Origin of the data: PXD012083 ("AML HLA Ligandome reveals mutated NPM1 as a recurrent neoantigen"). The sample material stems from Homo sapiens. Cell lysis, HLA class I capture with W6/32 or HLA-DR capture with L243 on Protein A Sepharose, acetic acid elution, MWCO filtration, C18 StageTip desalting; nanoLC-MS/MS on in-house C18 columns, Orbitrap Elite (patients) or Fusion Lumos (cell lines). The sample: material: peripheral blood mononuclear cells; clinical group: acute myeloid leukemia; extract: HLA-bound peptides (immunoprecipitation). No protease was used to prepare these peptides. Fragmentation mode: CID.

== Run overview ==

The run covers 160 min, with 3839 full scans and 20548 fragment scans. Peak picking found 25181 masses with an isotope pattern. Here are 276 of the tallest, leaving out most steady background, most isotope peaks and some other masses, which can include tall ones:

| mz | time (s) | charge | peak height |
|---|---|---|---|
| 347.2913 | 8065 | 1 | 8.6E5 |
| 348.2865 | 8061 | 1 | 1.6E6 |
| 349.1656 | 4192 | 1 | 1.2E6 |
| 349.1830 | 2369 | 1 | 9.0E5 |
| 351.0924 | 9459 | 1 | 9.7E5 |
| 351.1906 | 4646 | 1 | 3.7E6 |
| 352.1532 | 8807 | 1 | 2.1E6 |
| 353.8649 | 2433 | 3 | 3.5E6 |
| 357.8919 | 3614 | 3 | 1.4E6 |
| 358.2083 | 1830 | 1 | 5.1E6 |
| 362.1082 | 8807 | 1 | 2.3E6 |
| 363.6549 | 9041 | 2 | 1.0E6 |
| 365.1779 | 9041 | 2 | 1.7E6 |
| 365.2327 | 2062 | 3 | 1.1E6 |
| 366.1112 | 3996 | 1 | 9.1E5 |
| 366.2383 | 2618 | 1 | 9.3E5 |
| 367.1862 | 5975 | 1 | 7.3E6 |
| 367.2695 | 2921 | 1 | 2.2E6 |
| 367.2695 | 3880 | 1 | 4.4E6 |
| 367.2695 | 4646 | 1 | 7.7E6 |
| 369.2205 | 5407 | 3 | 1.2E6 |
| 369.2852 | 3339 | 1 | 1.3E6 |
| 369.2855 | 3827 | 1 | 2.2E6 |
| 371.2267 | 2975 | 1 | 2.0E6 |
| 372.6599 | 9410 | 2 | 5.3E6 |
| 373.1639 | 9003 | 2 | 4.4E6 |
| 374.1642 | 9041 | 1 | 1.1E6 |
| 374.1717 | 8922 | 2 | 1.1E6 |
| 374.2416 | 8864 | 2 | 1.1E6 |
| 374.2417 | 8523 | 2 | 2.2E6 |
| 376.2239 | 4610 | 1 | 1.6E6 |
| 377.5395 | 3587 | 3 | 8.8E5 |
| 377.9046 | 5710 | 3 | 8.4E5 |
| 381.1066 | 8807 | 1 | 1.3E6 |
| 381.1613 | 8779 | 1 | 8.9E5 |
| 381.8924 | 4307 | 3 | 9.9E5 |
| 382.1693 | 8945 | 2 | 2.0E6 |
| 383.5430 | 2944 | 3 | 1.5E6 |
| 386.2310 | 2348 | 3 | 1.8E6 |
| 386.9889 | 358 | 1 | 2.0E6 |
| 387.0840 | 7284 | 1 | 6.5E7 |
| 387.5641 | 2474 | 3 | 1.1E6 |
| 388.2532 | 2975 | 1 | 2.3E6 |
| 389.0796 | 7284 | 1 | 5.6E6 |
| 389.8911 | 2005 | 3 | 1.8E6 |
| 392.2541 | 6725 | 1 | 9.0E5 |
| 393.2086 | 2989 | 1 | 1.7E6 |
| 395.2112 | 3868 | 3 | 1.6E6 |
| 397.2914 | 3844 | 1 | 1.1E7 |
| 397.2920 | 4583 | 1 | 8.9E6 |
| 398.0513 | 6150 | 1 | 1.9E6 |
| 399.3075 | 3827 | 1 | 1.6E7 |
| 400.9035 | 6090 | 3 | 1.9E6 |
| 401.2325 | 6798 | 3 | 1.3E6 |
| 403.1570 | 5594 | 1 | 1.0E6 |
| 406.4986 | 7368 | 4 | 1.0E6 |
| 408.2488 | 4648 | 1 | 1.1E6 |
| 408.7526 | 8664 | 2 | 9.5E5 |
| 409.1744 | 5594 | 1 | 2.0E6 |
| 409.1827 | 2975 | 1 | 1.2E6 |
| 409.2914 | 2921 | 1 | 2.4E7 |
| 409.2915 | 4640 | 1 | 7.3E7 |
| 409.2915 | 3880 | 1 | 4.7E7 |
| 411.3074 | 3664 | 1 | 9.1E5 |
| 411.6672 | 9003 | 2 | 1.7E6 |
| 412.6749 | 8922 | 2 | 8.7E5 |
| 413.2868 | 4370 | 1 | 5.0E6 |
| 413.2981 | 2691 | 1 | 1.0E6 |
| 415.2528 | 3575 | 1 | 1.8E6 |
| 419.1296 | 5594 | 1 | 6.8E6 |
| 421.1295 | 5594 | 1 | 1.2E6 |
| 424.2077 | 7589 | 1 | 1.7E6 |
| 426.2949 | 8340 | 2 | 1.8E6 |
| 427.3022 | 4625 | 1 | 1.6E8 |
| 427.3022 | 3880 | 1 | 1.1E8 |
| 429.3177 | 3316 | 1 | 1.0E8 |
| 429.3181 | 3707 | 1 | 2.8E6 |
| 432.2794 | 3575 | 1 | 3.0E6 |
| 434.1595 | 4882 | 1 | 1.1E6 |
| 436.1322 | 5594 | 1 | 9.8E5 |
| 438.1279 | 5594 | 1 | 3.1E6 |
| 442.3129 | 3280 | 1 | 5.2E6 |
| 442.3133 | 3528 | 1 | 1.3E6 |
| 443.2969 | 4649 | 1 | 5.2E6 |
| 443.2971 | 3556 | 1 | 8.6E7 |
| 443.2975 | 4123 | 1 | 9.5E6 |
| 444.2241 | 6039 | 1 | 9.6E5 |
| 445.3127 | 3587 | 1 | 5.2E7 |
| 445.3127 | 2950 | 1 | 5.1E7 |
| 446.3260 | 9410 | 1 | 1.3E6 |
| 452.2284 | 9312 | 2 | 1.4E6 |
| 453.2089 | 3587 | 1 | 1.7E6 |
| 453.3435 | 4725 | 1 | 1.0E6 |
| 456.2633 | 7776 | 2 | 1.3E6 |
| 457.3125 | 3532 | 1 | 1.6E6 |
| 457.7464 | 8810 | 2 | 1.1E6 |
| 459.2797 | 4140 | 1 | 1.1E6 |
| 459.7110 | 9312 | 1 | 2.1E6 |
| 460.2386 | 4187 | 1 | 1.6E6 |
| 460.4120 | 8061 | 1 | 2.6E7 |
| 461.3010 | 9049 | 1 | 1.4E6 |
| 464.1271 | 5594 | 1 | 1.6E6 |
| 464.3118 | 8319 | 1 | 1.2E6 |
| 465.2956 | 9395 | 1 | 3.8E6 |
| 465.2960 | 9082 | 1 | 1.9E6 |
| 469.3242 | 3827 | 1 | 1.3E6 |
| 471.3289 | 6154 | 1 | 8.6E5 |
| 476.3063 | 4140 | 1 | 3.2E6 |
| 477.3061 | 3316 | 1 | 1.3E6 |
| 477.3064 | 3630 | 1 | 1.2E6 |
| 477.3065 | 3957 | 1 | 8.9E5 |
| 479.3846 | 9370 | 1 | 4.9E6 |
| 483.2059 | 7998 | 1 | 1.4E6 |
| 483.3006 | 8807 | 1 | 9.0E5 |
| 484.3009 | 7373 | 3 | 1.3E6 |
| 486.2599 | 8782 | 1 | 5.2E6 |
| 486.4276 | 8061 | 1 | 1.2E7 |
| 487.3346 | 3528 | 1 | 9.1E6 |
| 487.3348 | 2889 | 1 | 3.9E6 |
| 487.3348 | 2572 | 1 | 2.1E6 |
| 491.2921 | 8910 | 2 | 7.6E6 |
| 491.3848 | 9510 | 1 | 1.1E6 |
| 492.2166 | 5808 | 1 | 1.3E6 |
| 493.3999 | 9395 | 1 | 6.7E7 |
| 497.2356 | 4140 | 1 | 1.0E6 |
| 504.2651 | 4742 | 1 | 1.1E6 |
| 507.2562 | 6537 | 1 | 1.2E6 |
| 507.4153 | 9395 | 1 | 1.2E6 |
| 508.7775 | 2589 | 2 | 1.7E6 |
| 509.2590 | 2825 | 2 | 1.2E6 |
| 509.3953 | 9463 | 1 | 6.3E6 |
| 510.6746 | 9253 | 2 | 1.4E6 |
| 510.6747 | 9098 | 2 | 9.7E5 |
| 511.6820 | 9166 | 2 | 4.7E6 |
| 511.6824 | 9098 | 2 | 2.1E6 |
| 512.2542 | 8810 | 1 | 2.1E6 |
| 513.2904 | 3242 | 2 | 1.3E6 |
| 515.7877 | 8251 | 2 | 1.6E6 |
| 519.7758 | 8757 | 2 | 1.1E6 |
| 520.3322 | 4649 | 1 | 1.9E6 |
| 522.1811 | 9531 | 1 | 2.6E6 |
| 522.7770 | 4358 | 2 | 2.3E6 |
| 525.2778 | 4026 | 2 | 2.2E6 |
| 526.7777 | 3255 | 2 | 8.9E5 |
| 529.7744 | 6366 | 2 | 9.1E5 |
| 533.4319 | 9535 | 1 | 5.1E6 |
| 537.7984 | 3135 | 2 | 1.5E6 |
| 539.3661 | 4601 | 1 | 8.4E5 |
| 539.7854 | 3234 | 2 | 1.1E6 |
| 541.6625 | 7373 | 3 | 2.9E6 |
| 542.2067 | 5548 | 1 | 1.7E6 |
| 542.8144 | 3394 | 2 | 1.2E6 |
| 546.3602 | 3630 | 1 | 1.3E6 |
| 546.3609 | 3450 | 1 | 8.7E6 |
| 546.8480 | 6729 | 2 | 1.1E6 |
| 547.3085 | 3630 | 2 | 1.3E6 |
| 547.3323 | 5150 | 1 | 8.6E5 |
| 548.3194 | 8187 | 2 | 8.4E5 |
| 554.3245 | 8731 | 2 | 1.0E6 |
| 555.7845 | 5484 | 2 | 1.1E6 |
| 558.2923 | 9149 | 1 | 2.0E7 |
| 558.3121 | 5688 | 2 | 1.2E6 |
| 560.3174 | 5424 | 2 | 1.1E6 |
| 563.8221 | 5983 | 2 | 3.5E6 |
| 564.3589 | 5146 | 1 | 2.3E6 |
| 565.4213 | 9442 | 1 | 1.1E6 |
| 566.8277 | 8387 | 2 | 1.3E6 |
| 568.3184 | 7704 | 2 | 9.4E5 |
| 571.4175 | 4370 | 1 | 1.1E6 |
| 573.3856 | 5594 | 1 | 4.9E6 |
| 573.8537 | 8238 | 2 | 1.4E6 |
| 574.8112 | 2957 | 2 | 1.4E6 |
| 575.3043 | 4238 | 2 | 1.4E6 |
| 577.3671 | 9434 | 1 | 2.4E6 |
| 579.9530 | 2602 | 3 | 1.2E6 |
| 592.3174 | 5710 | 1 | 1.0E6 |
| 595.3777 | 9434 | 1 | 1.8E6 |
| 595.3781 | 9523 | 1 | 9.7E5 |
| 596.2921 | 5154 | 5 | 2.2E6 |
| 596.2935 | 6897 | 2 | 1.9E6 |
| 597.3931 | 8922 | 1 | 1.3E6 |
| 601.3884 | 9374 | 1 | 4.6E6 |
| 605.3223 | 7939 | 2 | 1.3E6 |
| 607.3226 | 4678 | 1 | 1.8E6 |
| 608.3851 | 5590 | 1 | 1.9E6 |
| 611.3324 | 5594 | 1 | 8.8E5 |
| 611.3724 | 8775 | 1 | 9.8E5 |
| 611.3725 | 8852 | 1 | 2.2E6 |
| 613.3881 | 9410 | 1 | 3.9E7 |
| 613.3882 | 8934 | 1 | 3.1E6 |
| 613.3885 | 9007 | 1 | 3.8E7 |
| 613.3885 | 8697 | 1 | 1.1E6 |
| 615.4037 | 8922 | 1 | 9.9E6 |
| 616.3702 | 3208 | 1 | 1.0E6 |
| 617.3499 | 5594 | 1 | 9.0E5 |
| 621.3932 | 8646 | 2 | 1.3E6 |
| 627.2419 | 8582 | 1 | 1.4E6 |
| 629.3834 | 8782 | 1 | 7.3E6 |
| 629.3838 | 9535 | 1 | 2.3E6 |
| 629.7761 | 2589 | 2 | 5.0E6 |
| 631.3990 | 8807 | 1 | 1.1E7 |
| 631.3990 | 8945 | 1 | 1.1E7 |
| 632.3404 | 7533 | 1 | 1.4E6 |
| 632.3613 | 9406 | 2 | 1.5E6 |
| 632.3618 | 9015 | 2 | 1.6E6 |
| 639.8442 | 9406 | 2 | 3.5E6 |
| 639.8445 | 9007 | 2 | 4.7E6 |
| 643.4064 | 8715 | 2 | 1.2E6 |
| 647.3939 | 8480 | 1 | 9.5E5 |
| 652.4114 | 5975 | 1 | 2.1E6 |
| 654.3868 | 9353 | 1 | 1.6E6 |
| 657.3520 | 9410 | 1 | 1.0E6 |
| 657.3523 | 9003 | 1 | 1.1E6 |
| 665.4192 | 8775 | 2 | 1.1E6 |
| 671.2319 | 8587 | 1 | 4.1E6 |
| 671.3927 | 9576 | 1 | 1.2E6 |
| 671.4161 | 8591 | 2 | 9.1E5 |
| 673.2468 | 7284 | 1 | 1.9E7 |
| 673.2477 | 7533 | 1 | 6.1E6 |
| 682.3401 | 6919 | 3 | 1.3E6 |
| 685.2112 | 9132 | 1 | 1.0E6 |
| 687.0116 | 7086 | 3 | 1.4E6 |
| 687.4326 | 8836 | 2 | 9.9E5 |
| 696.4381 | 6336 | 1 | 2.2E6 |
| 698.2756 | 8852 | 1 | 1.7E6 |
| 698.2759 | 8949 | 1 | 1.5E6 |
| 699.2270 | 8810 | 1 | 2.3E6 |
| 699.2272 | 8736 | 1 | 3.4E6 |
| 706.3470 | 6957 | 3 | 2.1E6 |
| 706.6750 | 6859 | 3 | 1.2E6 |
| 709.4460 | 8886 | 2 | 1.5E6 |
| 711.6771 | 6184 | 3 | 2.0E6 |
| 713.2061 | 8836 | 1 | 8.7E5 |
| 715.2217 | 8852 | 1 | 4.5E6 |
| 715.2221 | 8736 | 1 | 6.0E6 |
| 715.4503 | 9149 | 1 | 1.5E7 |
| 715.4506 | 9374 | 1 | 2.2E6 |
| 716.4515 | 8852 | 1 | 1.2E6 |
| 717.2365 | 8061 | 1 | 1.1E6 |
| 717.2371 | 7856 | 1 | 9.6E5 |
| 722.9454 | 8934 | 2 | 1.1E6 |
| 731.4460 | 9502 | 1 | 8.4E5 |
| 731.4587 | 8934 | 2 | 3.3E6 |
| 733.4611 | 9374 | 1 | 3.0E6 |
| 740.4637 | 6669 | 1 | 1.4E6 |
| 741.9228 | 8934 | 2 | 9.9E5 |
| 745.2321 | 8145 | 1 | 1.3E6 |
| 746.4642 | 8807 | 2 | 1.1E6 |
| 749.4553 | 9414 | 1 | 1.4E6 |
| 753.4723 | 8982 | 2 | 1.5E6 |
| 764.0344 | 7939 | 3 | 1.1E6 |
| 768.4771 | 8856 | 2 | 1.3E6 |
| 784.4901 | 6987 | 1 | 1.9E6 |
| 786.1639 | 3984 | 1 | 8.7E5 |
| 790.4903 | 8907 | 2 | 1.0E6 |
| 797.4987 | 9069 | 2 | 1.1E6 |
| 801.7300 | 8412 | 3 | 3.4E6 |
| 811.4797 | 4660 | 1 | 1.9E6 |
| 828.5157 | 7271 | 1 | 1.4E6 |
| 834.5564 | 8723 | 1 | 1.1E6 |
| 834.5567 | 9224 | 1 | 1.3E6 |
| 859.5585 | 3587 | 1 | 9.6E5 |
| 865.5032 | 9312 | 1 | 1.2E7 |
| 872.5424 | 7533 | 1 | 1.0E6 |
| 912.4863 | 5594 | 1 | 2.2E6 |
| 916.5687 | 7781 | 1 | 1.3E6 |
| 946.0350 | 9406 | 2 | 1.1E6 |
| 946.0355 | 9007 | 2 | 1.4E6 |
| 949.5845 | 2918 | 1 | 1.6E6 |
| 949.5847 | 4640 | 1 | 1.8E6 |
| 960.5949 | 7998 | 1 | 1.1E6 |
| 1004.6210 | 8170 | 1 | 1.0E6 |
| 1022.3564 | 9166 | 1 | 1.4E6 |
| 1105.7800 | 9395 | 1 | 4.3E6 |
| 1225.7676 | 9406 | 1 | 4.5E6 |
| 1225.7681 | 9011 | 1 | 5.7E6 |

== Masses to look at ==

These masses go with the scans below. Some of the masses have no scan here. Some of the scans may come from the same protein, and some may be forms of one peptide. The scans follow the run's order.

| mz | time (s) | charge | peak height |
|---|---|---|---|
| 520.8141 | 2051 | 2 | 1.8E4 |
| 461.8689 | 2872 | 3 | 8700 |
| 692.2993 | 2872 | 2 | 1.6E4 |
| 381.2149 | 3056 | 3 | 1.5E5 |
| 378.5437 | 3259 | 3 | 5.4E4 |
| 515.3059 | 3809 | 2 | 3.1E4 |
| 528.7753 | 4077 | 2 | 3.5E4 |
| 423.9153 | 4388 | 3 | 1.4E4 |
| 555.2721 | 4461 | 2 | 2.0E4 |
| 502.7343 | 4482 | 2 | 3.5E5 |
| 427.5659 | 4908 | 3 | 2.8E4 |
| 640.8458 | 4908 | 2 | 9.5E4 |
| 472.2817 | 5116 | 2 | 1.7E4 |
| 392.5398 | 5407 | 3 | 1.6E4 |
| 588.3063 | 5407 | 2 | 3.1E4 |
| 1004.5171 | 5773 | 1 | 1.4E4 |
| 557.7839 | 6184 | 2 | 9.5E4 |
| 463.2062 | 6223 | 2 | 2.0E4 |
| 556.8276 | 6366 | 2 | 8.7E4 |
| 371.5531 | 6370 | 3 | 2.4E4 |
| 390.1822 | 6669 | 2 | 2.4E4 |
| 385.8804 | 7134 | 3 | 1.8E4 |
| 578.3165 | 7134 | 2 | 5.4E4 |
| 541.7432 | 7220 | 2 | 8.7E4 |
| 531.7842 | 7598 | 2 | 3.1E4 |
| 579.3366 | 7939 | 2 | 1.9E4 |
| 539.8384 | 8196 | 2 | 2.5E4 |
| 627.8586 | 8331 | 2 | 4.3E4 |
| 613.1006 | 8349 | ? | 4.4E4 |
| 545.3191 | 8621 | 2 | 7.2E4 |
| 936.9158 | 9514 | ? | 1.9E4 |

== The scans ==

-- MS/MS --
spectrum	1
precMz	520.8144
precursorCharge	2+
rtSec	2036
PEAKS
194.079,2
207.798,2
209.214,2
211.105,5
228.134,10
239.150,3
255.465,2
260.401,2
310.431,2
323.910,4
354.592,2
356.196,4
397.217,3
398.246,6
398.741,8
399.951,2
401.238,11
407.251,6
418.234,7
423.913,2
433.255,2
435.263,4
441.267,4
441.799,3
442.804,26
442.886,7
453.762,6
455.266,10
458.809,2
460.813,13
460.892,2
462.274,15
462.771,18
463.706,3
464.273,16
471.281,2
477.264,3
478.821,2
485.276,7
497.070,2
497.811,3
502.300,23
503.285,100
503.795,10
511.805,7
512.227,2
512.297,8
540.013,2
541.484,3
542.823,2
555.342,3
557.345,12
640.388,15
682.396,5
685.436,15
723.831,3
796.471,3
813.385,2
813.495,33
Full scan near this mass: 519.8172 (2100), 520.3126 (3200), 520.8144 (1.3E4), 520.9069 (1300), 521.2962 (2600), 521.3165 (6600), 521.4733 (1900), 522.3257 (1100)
Best hit: VQQKRPTAL (prob. 0.99)
Protein: 1-phosphatidylinositol 3-phosphate 5-kinase (PIKFYVE, Q9Y2I7)
Annotated peaks: b2-17 at 211.11 | b2 at 228.13 | b3 at 356.20 | y7-18^2+ at 398.25 | y7-17^2+ at 398.74 | y4 at 401.24 | y7^2+ at 407.25 | b8^2+ at 455.27 | y8-18^2+ at 462.27 | y8-17^2+ at 462.77 | y8^2+ at 471.28 | p-18^2+ at 511.81 | p-17^2+ at 512.30 | y5 at 557.35 | b5 at 640.39 | y6 at 685.44 | y7-17 at 796.47 | y7 at 813.50

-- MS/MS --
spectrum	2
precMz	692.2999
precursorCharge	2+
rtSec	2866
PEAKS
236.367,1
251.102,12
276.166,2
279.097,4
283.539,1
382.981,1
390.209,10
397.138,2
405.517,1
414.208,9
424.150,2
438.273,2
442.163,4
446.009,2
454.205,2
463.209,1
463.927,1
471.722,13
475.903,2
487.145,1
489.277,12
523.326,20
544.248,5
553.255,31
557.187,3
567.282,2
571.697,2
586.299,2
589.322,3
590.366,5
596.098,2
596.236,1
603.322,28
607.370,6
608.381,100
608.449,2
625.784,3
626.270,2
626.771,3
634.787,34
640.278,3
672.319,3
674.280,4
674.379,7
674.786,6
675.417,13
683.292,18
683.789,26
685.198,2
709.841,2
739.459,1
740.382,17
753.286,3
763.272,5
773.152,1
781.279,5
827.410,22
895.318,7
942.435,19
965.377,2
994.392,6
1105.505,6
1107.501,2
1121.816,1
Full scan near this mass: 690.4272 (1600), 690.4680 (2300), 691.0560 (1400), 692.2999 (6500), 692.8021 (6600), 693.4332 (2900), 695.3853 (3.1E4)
Best hit: DYYDSHNVNTR (prob. 0.99)
Protein: Alpha-actinin-4 (ACTN4, O43707)
Annotated peaks: a2 at 251.10 | y2 at 276.17 | b2 at 279.10 | y3 at 390.21 | y7^2+ at 414.21 | b3-18 at 424.15 | b3 at 442.16 | y8-17^2+ at 463.21 | y8^2+ at 471.72 | y4 at 489.28 | y9-18^2+ at 544.25 | y9^2+ at 553.26 | b4 at 557.19 | y5-17 at 586.30 | b10-18^2+ at 596.24 | y5 at 603.32 | y10-18^2+ at 625.78 | y10-17^2+ at 626.27 | y10^2+ at 634.79 | p-18^2+ at 683.29 | p-17^2+ at 683.79 | y6 at 740.38 | a6 at 753.29 | b6-18 at 763.27 | b6 at 781.28 | y7 at 827.41 | b7 at 895.32 | y8 at 942.44 | b8 at 994.39 | y9 at 1105.51

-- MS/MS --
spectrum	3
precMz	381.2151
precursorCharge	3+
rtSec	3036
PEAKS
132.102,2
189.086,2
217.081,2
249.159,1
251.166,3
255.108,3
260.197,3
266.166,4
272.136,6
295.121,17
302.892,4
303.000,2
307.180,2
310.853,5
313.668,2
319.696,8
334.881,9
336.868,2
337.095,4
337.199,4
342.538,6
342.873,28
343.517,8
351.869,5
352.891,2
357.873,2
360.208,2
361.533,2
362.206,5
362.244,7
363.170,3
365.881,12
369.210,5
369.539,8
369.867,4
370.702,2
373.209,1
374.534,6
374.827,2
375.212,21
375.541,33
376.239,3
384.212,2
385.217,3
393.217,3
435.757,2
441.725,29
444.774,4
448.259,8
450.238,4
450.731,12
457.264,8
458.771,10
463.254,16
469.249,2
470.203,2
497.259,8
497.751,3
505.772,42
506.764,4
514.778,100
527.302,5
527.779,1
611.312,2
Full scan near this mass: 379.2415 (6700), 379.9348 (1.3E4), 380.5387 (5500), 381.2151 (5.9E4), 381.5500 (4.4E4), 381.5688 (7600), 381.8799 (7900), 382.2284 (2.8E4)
Best hit: DRIPERDKL (prob. 0.99)
Protein: Regulator of nonsense transcripts 3B (UPF3B, Q9BZI7)
Annotated peaks: y1 at 132.10 | b2-17 at 255.11 | y2 at 260.20 | y4^2+ at 266.17 | b2 at 272.14 | y8^3+ at 342.87 | y6-17^2+ at 370.70 | p-18^3+ at 375.21 | p-17^3+ at 375.54 | b6^2+ at 384.21 | b3 at 385.22 | y7^2+ at 435.76 | b7^2+ at 441.73 | b8-17^2+ at 497.26 | b8^2+ at 505.77 | b5 at 611.31

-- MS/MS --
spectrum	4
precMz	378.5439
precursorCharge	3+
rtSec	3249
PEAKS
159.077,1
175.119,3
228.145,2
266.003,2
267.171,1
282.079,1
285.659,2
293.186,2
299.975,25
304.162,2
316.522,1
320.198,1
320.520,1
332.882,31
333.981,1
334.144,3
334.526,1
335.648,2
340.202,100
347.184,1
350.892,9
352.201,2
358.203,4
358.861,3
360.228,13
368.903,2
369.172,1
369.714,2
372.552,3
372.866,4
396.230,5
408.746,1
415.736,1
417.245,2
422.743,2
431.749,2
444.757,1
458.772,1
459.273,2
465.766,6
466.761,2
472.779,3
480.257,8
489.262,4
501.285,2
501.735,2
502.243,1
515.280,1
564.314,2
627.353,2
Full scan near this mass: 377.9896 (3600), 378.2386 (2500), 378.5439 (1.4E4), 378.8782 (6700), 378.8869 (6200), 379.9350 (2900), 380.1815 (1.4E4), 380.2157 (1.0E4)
Best hit: DARARFLER (prob. 0.90)
Protein: Probable ATP-dependent RNA helicase DHX40 (DHX40, Q8IX18)
Annotated peaks: a2 at 159.08 | y1 at 175.12 | b5^2+ at 285.66 | y2 at 304.16 | y7^3+ at 316.52 | y8^3+ at 340.20 | y5-17^2+ at 352.20 | p-17^3+ at 372.87 | y6^2+ at 396.23 | b7^2+ at 415.74 | y3 at 417.25 | y7-17^2+ at 465.77 | b8^2+ at 480.26 | y8-17^2+ at 501.29 | y4 at 564.31

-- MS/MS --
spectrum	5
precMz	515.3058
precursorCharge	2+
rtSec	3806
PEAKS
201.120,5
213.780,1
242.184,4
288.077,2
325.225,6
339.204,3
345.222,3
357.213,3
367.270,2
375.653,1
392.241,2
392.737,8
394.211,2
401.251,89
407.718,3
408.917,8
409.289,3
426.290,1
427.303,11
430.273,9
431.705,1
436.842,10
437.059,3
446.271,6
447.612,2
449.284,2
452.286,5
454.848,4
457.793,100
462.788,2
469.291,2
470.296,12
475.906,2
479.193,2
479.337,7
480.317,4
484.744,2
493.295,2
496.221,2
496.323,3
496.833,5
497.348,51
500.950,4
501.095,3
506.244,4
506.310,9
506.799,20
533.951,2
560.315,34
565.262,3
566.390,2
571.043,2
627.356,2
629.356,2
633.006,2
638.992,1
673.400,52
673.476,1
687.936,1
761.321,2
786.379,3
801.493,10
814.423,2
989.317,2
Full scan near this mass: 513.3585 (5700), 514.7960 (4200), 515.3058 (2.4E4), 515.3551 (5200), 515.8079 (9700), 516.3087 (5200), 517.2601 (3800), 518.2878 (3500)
Best hit: DIKLNTAVR (prob. 0.99)
Protein: Lysine-specific histone demethylase 1A (KDM1A, O60341)
Annotated peaks: b3-18 at 339.20 | y3 at 345.22 | b3 at 357.21 | y7-18^2+ at 392.24 | y7-17^2+ at 392.74 | y7^2+ at 401.25 | y4 at 446.27 | y8-17^2+ at 449.28 | b4-18 at 452.29 | y8^2+ at 457.79 | b4 at 470.30 | y5 at 560.32 | y6 at 673.40 | y7 at 801.49

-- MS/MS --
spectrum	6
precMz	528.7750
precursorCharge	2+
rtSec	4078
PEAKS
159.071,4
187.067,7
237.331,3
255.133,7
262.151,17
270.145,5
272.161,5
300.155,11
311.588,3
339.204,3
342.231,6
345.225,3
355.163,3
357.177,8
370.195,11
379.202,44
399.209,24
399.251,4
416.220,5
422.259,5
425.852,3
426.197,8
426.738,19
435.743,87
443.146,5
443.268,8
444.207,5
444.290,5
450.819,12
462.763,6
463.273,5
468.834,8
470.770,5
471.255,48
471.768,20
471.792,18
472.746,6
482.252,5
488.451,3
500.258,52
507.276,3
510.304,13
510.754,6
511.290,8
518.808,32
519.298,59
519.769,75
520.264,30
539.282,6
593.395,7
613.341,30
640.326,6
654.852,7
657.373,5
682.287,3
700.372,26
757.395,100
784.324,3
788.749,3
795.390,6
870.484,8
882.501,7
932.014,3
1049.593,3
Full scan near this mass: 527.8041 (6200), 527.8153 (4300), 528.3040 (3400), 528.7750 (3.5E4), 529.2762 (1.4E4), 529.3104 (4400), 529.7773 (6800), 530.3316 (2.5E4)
Best hit: DALGSLTHSR (prob. 0.99)
Protein: Alpha-actinin-4 (ACTN4, O43707)
Annotated peaks: y2 at 262.15 | a3 at 272.16 | b3 at 300.16 | b4 at 357.18 | y7-18^2+ at 370.20 | y7^2+ at 379.20 | y3 at 399.21 | b5-18 at 426.20 | y8-18^2+ at 426.74 | y8^2+ at 435.74 | b5 at 444.21 | y4 at 500.26 | p-18^2+ at 519.77 | p-17^2+ at 520.26 | b6-18 at 539.28 | y5 at 613.34 | b7-18 at 640.33 | y6 at 700.37 | y7 at 757.40 | y8 at 870.48

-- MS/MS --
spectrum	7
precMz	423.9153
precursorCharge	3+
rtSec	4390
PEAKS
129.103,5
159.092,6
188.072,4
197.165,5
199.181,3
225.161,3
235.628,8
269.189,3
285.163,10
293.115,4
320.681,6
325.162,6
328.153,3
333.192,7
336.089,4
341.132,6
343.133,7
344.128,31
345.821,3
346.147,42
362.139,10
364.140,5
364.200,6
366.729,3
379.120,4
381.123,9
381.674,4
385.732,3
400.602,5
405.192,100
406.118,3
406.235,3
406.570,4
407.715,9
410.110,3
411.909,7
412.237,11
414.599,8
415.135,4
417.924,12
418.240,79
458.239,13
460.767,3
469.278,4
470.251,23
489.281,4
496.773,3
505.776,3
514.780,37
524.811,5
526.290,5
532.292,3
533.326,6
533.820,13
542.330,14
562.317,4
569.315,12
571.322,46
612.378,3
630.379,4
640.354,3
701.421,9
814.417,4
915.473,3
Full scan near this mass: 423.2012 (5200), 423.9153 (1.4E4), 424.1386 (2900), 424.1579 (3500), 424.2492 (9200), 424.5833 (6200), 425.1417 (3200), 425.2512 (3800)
Best hit: KLLTSSAVHKW (prob. 0.99)
Protein: Ubiquitin carboxyl-terminal hydrolase 24 (USP24, Q9UPU5)
Annotated peaks: immonium W at 159.09 | b2-17 at 225.16 | y3^2+ at 235.63 | y4^2+ at 285.16 | y5^2+ at 320.68 | y2 at 333.19 | y6^2+ at 364.20 | y7^2+ at 407.72 | p-17^3+ at 418.24 | y8^2+ at 458.24 | b9-17^2+ at 460.77 | b9^2+ at 469.28 | y3 at 470.25 | y9-18^2+ at 505.78 | y9^2+ at 514.78 | b10-17^2+ at 524.81 | b10^2+ at 533.33 | y10-18^2+ at 562.32 | y4 at 569.32 | y10^2+ at 571.32 | b6-18 at 612.38 | b6 at 630.38 | y5 at 640.35 | b7 at 701.42 | y7 at 814.42 | y8 at 915.47

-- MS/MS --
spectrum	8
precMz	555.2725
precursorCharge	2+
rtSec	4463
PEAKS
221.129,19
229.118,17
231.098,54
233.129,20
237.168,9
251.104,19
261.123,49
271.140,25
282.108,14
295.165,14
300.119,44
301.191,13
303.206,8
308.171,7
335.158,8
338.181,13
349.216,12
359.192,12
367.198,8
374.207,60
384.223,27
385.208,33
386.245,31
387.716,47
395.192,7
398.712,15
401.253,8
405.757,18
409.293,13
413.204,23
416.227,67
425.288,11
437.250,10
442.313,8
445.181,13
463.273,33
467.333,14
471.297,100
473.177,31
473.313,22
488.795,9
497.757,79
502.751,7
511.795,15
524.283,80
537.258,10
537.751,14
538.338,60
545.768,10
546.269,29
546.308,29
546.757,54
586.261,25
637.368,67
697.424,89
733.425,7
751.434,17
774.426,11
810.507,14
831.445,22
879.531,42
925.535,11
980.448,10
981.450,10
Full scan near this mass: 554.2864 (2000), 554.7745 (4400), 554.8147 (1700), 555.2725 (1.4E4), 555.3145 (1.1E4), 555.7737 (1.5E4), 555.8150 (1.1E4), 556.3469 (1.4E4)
Best hit: DYGHLSVYR (prob. 0.99)
Protein: Acyl-CoA 6-desaturase (FADS2, O95864)
Annotated peaks: a2 at 251.10 | internal-GHL at 308.17 | y2 at 338.18 | y6^2+ at 387.72 | y7^2+ at 416.23 | y3 at 437.25 | a4 at 445.18 | b4 at 473.18 | y8^2+ at 497.76 | y4 at 524.28 | p-18^2+ at 546.27 | p-17^2+ at 546.76 | b5 at 586.26 | y5 at 637.37 | y6 at 774.43 | y7 at 831.45

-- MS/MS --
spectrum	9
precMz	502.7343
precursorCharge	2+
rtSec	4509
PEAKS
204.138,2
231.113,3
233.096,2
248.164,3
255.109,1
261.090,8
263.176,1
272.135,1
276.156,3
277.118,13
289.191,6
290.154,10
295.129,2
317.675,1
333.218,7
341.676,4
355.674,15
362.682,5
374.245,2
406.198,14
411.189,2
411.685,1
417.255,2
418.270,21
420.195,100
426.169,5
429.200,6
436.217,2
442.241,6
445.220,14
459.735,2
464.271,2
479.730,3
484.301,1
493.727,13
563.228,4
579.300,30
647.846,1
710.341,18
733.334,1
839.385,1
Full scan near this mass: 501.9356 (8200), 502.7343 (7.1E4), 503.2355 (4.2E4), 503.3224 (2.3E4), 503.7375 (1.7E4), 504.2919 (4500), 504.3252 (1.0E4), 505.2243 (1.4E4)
Best hit: DRVAHMEF (prob. 0.99)
Protein: Spectrin beta chain, non-erythrocytic 1 (SPTBN1, Q01082)
Annotated peaks: internal-ME-28 at 233.10 | b2-17 at 255.11 | internal-ME at 261.09 | b2 at 272.14 | y2-18 at 277.12 | b5^2+ at 290.15 | y2 at 295.13 | b6^2+ at 355.67 | b7-18^2+ at 411.19 | b7-17^2+ at 411.69 | b7^2+ at 420.20 | y3 at 426.17 | y7-18^2+ at 436.22 | b4 at 442.24 | y7^2+ at 445.22 | internal-RVAH at 464.27 | p-18^2+ at 493.73 | y4 at 563.23 | b5 at 579.30 | b6 at 710.34 | y6 at 733.33 | b7 at 839.39

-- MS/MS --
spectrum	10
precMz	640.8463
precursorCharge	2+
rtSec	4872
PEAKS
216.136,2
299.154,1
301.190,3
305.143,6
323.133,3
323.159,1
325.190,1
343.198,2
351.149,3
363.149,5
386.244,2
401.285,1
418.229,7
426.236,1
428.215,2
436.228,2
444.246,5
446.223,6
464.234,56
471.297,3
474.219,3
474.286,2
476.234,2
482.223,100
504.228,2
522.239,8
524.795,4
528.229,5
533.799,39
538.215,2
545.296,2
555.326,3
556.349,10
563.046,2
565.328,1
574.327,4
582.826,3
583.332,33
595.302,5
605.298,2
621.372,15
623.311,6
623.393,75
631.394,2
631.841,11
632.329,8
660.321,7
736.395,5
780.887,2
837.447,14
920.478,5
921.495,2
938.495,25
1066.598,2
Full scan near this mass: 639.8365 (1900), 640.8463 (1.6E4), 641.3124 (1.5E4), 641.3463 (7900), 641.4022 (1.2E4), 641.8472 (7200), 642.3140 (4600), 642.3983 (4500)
Best hit: DVKTTDGYLLR (prob. 0.99)
Protein: Small ribosomal subunit protein eS1 (RPS3A, P61247)
Annotated peaks: b3-18 at 325.19 | b3 at 343.20 | y3 at 401.29 | b4-18 at 426.24 | b4 at 444.25 | internal-KTTD at 446.22 | y9-18^2+ at 524.80 | y9^2+ at 533.80 | b5 at 545.30 | y10-18^2+ at 574.33 | y10^2+ at 583.33 | y5 at 621.37 | p-18^2+ at 631.84 | p-17^2+ at 632.33 | b6 at 660.32 | y6 at 736.40 | y7 at 837.45 | y8-18 at 920.48 | y8 at 938.50 | y9 at 1066.60

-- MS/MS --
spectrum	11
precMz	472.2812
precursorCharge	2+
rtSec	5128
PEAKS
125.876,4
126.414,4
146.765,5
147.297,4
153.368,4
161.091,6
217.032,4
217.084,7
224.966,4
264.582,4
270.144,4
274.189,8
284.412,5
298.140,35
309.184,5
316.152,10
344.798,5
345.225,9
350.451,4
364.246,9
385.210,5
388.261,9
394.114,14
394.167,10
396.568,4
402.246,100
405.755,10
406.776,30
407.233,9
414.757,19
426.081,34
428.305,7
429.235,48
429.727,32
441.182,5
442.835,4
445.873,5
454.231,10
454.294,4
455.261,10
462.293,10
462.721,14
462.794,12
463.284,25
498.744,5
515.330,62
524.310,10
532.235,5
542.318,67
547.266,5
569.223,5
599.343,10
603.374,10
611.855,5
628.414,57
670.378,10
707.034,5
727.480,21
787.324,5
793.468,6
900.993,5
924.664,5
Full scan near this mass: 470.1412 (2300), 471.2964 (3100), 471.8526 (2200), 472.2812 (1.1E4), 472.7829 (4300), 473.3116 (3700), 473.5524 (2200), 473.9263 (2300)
Best hit: DTVLIGAVR (prob. 0.99)
Protein: Kinase D-interacting substrate of 220 kDa (KIDINS220, Q9ULH0)
Annotated peaks: b2 at 217.08 | y2 at 274.19 | b3-18 at 298.14 | b3 at 316.15 | y3 at 345.23 | y7^2+ at 364.25 | y4 at 402.25 | b4 at 429.24 | p-18^2+ at 463.28 | y5 at 515.33 | b5-18 at 524.31 | b5 at 542.32 | b6 at 599.34 | y6 at 628.41 | b7 at 670.38 | y7 at 727.48

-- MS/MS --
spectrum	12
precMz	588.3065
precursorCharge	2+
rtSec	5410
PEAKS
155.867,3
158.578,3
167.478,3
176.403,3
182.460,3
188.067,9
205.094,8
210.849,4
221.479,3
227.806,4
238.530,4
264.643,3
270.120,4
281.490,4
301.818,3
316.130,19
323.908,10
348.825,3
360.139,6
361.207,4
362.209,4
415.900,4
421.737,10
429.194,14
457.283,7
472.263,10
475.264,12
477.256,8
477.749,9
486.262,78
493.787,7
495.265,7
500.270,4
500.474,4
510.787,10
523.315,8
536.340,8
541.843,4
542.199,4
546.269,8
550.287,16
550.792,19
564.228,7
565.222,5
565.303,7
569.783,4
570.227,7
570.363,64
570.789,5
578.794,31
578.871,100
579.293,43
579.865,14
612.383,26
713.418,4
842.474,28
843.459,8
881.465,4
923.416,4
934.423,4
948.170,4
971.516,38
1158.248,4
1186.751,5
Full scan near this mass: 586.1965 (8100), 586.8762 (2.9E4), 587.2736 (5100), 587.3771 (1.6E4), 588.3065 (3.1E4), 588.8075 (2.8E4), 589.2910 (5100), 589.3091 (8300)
Best hit: KLRVDTEEW (prob. 0.95)
Protein: Ubiquitin carboxyl-terminal hydrolase 24 (USP24, Q9UPU5)
Annotated peaks: y1 at 205.09 | y2-18 at 316.13 | internal-TEE at 360.14 | b7^2+ at 421.74 | b8-18^2+ at 477.26 | b8-17^2+ at 477.75 | b8^2+ at 486.26 | y4 at 564.23 | p-18^2+ at 579.29 | b5 at 612.38 | b6 at 713.42 | b7 at 842.47 | y7 at 934.42 | b8 at 971.52

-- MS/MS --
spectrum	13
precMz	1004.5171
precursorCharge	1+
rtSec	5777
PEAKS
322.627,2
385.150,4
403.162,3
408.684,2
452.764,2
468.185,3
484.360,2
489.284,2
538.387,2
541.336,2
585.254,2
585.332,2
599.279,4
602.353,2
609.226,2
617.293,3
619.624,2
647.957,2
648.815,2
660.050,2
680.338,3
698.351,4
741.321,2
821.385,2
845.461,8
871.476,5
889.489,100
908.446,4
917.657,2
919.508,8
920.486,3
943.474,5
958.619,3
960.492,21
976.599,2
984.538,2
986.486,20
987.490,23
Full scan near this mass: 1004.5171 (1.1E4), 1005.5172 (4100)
Best hit: DTWLTVNR (prob. 0.90)
Protein: Islet cell autoantigen 1 (ICA1, Q05084)
Annotated peaks: b3 at 403.16 | y5-17 at 585.33 | b5-18 at 599.28 | b5 at 617.29 | b6-18 at 698.35 | y7-18 at 871.48 | y7 at 889.49 | p-17 at 987.49

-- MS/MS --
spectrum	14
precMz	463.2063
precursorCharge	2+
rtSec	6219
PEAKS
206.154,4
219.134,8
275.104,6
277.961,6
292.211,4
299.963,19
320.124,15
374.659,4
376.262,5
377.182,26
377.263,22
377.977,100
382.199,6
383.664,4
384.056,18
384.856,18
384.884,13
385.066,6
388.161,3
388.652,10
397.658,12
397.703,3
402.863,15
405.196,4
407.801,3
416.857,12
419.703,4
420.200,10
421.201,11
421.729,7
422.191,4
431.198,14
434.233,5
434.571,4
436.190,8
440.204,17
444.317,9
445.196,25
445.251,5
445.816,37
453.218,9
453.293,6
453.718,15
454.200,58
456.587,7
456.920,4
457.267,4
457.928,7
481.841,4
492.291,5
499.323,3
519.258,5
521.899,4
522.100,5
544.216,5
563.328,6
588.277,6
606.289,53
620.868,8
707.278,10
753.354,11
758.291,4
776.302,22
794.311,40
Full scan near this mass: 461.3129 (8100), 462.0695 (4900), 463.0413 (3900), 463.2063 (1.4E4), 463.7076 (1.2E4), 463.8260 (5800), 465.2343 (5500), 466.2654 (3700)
Best hit: DGFSHYSL (prob. 0.99)
Protein: Calsyntenin-3 (CLSTN3, Q9BQT9)
Annotated peaks: y2 at 219.13 | b3 at 320.12 | y6^2+ at 377.18 | y3 at 382.20 | internal-SHY at 388.16 | b7-18^2+ at 388.65 | b7^2+ at 397.66 | p-18^2+ at 454.20 | y4 at 519.26 | b5 at 544.22 | y5-18 at 588.28 | y5 at 606.29 | b6 at 707.28 | y6 at 753.35 | b7-18 at 776.30 | b7 at 794.31

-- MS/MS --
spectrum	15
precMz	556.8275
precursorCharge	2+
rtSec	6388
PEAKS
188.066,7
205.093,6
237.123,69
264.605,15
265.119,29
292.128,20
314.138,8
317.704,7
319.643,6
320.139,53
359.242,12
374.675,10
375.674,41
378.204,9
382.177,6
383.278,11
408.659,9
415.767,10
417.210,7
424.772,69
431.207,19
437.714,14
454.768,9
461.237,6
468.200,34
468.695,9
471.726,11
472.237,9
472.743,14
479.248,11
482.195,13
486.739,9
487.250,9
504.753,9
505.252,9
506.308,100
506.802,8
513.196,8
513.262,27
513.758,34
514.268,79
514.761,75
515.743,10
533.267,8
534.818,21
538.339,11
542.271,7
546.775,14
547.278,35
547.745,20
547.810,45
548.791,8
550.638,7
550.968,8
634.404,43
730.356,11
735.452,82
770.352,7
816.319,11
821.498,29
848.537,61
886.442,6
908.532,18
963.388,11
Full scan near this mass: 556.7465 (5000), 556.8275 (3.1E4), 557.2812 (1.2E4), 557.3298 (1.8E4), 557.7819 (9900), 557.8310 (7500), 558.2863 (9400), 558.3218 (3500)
Best hit: TYLTKFIAR (prob. 0.99)
Protein: Pre-mRNA-splicing factor SYF1 (XAB2, Q9HCS7)
Annotated peaks: a2 at 237.12 | b2 at 265.12 | y5^2+ at 317.70 | y3 at 359.24 | b3 at 378.20 | y7-18^2+ at 415.77 | y7^2+ at 424.77 | b4-18 at 461.24 | b4 at 479.25 | y4 at 506.31 | y5 at 634.40 | y6 at 735.45 | y7 at 848.54

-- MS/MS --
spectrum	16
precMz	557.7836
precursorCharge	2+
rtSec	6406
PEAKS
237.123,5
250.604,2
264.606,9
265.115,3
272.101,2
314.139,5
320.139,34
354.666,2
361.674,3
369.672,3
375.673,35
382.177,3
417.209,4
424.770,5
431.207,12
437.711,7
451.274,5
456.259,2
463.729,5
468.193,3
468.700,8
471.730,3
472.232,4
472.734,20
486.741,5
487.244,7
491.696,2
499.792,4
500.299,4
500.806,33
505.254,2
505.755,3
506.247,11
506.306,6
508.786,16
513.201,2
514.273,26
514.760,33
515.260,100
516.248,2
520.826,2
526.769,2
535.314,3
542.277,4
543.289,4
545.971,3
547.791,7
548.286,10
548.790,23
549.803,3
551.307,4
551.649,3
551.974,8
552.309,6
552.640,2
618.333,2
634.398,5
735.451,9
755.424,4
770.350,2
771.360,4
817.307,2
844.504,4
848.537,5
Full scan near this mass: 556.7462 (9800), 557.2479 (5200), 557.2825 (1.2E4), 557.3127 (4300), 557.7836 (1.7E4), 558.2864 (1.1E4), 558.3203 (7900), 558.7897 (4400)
Best hit: unidentified

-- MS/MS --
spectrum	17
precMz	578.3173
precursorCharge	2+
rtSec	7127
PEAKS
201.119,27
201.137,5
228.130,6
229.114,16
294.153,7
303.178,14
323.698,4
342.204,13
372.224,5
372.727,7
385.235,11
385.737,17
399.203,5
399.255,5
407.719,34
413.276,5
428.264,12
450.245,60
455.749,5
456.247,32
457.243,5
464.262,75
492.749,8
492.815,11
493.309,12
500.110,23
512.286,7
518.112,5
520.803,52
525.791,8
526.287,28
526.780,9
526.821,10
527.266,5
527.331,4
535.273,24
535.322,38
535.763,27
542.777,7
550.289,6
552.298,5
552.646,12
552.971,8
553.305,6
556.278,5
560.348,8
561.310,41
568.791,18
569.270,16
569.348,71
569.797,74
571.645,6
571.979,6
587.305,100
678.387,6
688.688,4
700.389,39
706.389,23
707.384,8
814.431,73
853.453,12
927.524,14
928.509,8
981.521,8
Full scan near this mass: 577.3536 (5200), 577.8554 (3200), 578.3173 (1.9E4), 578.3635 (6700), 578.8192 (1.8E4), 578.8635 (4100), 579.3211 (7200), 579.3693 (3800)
Best hit: DLINIHFQR (prob. 0.99)
Protein: N-myc-interactor (NMI, Q13287)
Annotated peaks: y4^2+ at 294.15 | y2 at 303.18 | b3 at 342.20 | y6-17^2+ at 399.20 | y6^2+ at 407.72 | y3 at 450.25 | y7-17^2+ at 455.75 | b4 at 456.25 | y7^2+ at 464.26 | y8-17^2+ at 512.29 | y8^2+ at 520.80 | b5-17 at 552.30 | y4 at 587.31 | y5 at 700.39 | b6 at 706.39 | y6 at 814.43 | b7 at 853.45 | y7 at 927.52 | b8 at 981.52

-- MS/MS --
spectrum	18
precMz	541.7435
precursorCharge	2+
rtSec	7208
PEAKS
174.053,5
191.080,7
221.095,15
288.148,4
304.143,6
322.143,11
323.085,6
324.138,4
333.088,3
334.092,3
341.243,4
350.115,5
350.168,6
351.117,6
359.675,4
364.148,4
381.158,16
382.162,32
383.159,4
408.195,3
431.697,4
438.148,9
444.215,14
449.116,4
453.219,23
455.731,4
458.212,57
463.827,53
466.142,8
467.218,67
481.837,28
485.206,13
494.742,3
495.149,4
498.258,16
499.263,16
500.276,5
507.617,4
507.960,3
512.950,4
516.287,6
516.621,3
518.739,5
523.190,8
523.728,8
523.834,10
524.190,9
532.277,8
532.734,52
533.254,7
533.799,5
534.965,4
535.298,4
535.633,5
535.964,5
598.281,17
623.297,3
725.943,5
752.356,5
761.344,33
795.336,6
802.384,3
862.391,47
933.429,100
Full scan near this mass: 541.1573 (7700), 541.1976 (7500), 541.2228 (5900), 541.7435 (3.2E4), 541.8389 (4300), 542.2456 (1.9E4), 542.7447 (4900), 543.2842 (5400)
Best hit: no peptide assigned

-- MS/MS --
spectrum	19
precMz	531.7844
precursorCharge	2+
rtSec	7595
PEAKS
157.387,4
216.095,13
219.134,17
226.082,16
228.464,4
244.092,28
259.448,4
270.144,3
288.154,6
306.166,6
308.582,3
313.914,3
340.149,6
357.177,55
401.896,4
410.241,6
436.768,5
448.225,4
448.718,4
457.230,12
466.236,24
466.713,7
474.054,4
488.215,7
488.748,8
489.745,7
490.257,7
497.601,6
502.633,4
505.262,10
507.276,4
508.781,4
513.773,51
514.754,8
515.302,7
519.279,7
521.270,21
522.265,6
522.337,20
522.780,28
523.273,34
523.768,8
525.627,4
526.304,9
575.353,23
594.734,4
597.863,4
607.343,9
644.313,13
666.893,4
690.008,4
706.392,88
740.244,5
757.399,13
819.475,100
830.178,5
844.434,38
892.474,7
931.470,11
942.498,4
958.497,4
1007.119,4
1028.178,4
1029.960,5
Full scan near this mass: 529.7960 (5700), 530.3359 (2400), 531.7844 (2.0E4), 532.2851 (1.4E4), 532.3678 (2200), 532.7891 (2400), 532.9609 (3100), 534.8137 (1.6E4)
Best hit: NEIMRLSSL (prob. 0.70); or ENIMRLSSL (prob. 0.30)
Protein: Thyroid receptor-interacting protein 11 (TRIP11, Q15643), if the peptide is right
Annotated peaks (top candidate): a2 at 216.10 | y2 at 219.13 | b2-18 at 226.08 | b2 at 244.09 | y3-18 at 288.15 | y3 at 306.17 | b3-17 at 340.15 | b3 at 357.18 | y7^2+ at 410.24 | b8-18^2+ at 457.23 | b8^2+ at 466.24 | b4 at 488.22 | p-18^2+ at 522.78 | p-17^2+ at 523.27 | y5 at 575.35 | b5 at 644.31 | y6 at 706.39 | b6 at 757.40 | y7 at 819.48 | b7 at 844.43 | b8 at 931.47

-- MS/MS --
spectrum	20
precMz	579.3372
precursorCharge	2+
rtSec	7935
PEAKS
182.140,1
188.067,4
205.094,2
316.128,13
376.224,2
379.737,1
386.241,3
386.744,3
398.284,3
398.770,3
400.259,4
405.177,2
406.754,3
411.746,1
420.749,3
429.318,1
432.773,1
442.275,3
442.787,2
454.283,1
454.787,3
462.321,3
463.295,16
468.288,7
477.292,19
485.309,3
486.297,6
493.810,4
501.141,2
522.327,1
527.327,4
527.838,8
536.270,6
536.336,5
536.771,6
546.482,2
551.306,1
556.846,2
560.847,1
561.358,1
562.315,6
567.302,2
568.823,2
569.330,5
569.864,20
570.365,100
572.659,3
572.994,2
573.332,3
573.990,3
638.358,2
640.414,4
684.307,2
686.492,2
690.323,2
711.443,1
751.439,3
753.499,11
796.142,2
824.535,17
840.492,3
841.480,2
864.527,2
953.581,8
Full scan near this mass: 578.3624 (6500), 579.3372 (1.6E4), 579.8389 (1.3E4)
Best hit: RLKELLAEW (prob. 0.99)
Protein: Transmembrane channel-like protein 6 (TMC6, Q7Z403)
Annotated peaks: y1 at 205.09 | y2-18 at 316.13 | b3 at 398.28 | y3 at 405.18 | b8-18^2+ at 468.29 | b8^2+ at 477.29 | b4 at 527.33 | b5 at 640.41 | b6 at 753.50 | b7 at 824.54 | b8 at 953.58

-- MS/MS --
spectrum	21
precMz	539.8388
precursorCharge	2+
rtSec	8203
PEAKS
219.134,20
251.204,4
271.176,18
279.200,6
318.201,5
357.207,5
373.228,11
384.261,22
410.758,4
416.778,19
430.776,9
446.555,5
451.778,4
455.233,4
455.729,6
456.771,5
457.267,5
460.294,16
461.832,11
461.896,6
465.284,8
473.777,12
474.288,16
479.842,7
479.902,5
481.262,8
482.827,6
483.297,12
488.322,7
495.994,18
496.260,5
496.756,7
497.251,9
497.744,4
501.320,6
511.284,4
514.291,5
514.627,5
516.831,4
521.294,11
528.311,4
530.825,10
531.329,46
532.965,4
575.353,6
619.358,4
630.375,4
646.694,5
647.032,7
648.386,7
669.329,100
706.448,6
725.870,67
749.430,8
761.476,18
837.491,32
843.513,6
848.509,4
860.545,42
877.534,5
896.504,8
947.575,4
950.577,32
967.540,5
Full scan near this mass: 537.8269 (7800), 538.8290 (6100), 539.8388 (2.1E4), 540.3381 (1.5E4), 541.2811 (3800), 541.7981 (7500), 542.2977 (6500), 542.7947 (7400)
Best hit: KIMKFIVSI (prob. 0.99)
Protein: Ribonuclease P protein subunit p40 (RPP40, O75818)
Annotated peaks: y2 at 219.13 | y3 at 318.20 | b3 at 373.23 | b7^2+ at 430.78 | b8-18^2+ at 465.28 | b8^2+ at 474.29 | internal-KFIV at 488.32 | b4 at 501.32 | p-18^2+ at 530.83 | p-17^2+ at 531.33 | b5-18 at 630.38 | b5 at 648.39 | y6 at 706.45 | b6 at 761.48 | y7 at 837.49 | b7-17 at 843.51 | b7 at 860.55 | b8 at 947.58 | y8 at 950.58

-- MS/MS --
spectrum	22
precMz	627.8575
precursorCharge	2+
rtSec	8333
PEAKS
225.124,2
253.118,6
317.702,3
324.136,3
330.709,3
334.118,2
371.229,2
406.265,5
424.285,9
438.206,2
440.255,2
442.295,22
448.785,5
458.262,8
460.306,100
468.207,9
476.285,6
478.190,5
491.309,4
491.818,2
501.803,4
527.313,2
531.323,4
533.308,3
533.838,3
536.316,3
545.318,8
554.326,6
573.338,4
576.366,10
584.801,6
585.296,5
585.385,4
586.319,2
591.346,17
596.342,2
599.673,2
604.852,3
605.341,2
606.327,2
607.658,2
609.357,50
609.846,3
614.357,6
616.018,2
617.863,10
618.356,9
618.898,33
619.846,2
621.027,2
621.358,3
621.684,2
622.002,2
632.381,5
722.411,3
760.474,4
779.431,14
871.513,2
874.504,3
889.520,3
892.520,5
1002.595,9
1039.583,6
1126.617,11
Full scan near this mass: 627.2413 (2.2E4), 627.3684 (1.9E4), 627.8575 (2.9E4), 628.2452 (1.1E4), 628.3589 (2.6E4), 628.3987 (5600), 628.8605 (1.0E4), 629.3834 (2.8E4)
Best hit: KSFLGVKELSF (prob. 0.99)
Protein: Paired amphipathic helix protein Sin3b (SIN3B, O75182)
Annotated peaks: y2 at 253.12 | internal-KEL at 371.23 | internal-KELS at 458.26 | b4 at 476.29 | b9^2+ at 501.80 | b5 at 533.31 | b10-18^2+ at 536.32 | b10^2+ at 545.32 | b6-18 at 614.36 | b6 at 632.38 | y6 at 722.41 | b7 at 760.47 | y7 at 779.43 | b8-18 at 871.51 | y8-18 at 874.50 | b8 at 889.52 | y8 at 892.52 | b9 at 1002.60 | y9 at 1039.58 | y10 at 1126.62

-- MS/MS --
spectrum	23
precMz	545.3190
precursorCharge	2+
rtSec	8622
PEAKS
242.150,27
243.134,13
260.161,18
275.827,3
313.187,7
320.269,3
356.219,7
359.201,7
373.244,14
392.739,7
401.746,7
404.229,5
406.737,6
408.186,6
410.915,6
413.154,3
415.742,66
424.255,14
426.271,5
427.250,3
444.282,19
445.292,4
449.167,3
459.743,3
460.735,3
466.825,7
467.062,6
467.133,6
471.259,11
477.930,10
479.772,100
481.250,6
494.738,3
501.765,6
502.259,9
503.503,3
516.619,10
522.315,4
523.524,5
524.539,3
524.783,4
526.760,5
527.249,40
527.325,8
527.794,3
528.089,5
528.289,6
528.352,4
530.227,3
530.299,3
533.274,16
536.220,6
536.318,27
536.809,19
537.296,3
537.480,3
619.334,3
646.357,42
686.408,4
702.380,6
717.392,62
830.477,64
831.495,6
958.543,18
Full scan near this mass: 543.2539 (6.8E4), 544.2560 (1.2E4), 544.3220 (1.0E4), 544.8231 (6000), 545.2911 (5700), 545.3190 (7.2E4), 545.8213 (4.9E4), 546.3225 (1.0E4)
Best hit: KQFELALQL (prob. 0.99)
Protein: Vam6/Vps39-like protein (VPS39, Q96JC1)
Annotated peaks: y2-18 at 242.15 | y2-17 at 243.13 | y2 at 260.16 | internal-ALQ at 313.19 | y3-17 at 356.22 | b6^2+ at 359.20 | y3 at 373.24 | b3 at 404.23 | b7-18^2+ at 406.74 | b7^2+ at 415.74 | y4-18 at 426.27 | y4 at 444.28 | b8-17^2+ at 471.26 | b8^2+ at 479.77 | b4 at 533.27 | p-18^2+ at 536.32 | p-17^2+ at 536.81 | b5 at 646.36 | y6 at 686.41 | b6 at 717.39 | b7 at 830.48 | b8 at 958.54

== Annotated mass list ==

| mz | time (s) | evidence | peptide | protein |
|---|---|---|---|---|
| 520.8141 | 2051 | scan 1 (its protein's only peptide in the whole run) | VQQKRPTAL | PIKFYVE (rests on one peptide) |
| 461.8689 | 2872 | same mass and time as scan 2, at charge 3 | DYYDSHNVNTR | ACTN4 |
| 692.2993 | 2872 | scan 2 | DYYDSHNVNTR | ACTN4 |
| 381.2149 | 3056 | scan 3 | DRIPERDKL | UPF3B |
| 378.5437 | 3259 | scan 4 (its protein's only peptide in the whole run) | DARARFLER | DHX40 (rests on one peptide) |
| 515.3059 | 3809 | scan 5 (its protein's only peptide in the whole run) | DIKLNTAVR | KDM1A (rests on one peptide) |
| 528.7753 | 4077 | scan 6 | DALGSLTHSR | ACTN4 |
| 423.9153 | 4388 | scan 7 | KLLTSSAVHKW | USP24 |
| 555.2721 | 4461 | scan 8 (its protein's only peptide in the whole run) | DYGHLSVYR | FADS2 (rests on one peptide) |
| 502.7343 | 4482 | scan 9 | DRVAHMEF | SPTBN1 |
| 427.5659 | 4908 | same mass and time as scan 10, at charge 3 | DVKTTDGYLLR | RPS3A |
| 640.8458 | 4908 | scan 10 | DVKTTDGYLLR | RPS3A |
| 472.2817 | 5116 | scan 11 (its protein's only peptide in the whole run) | DTVLIGAVR | KIDINS220 (rests on one peptide) |
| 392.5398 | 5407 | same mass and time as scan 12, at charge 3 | KLRVDTEEW | USP24 |
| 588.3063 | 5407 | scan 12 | KLRVDTEEW | USP24 |
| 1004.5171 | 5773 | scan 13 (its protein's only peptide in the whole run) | DTWLTVNR | ICA1 (rests on one peptide) |
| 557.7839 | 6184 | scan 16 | unassigned | - |
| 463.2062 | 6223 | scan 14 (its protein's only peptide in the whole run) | DGFSHYSL | CLSTN3 (rests on one peptide) |
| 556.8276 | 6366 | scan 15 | TYLTKFIAR | XAB2 |
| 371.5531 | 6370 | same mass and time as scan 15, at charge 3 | TYLTKFIAR | XAB2 |
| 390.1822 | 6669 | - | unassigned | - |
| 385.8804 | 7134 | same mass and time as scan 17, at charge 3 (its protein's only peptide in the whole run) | DLINIHFQR | NMI (rests on one peptide) |
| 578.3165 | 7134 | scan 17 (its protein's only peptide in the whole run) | DLINIHFQR | NMI (rests on one peptide) |
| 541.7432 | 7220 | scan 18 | unassigned | - |
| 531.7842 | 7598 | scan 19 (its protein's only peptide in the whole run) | NEIMRLSSL (uncertain) | TRIP11, if the peptide is right (rests on one peptide) |
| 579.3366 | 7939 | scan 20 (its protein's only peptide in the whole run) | RLKELLAEW | TMC6 (rests on one peptide) |
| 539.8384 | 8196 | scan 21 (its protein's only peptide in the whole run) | KIMKFIVSI | RPP40 (rests on one peptide) |
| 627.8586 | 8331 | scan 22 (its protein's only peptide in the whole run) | KSFLGVKELSF | SIN3B (rests on one peptide) |
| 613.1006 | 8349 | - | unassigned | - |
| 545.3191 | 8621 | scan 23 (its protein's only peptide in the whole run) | KQFELALQL | VPS39 (rests on one peptide) |
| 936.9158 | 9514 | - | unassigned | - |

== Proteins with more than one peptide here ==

- Scans 2 and 6: 2 peptides of Alpha-actinin-4 (ACTN4, O43707). These scans cover residues 484-494 and 503-512 of its 911 residues.
- Scans 7 and 12: 2 peptides of Ubiquitin carboxyl-terminal hydrolase 24 (USP24, Q9UPU5). These scans cover residues 186-196 and 2183-2191 of its 2620 residues.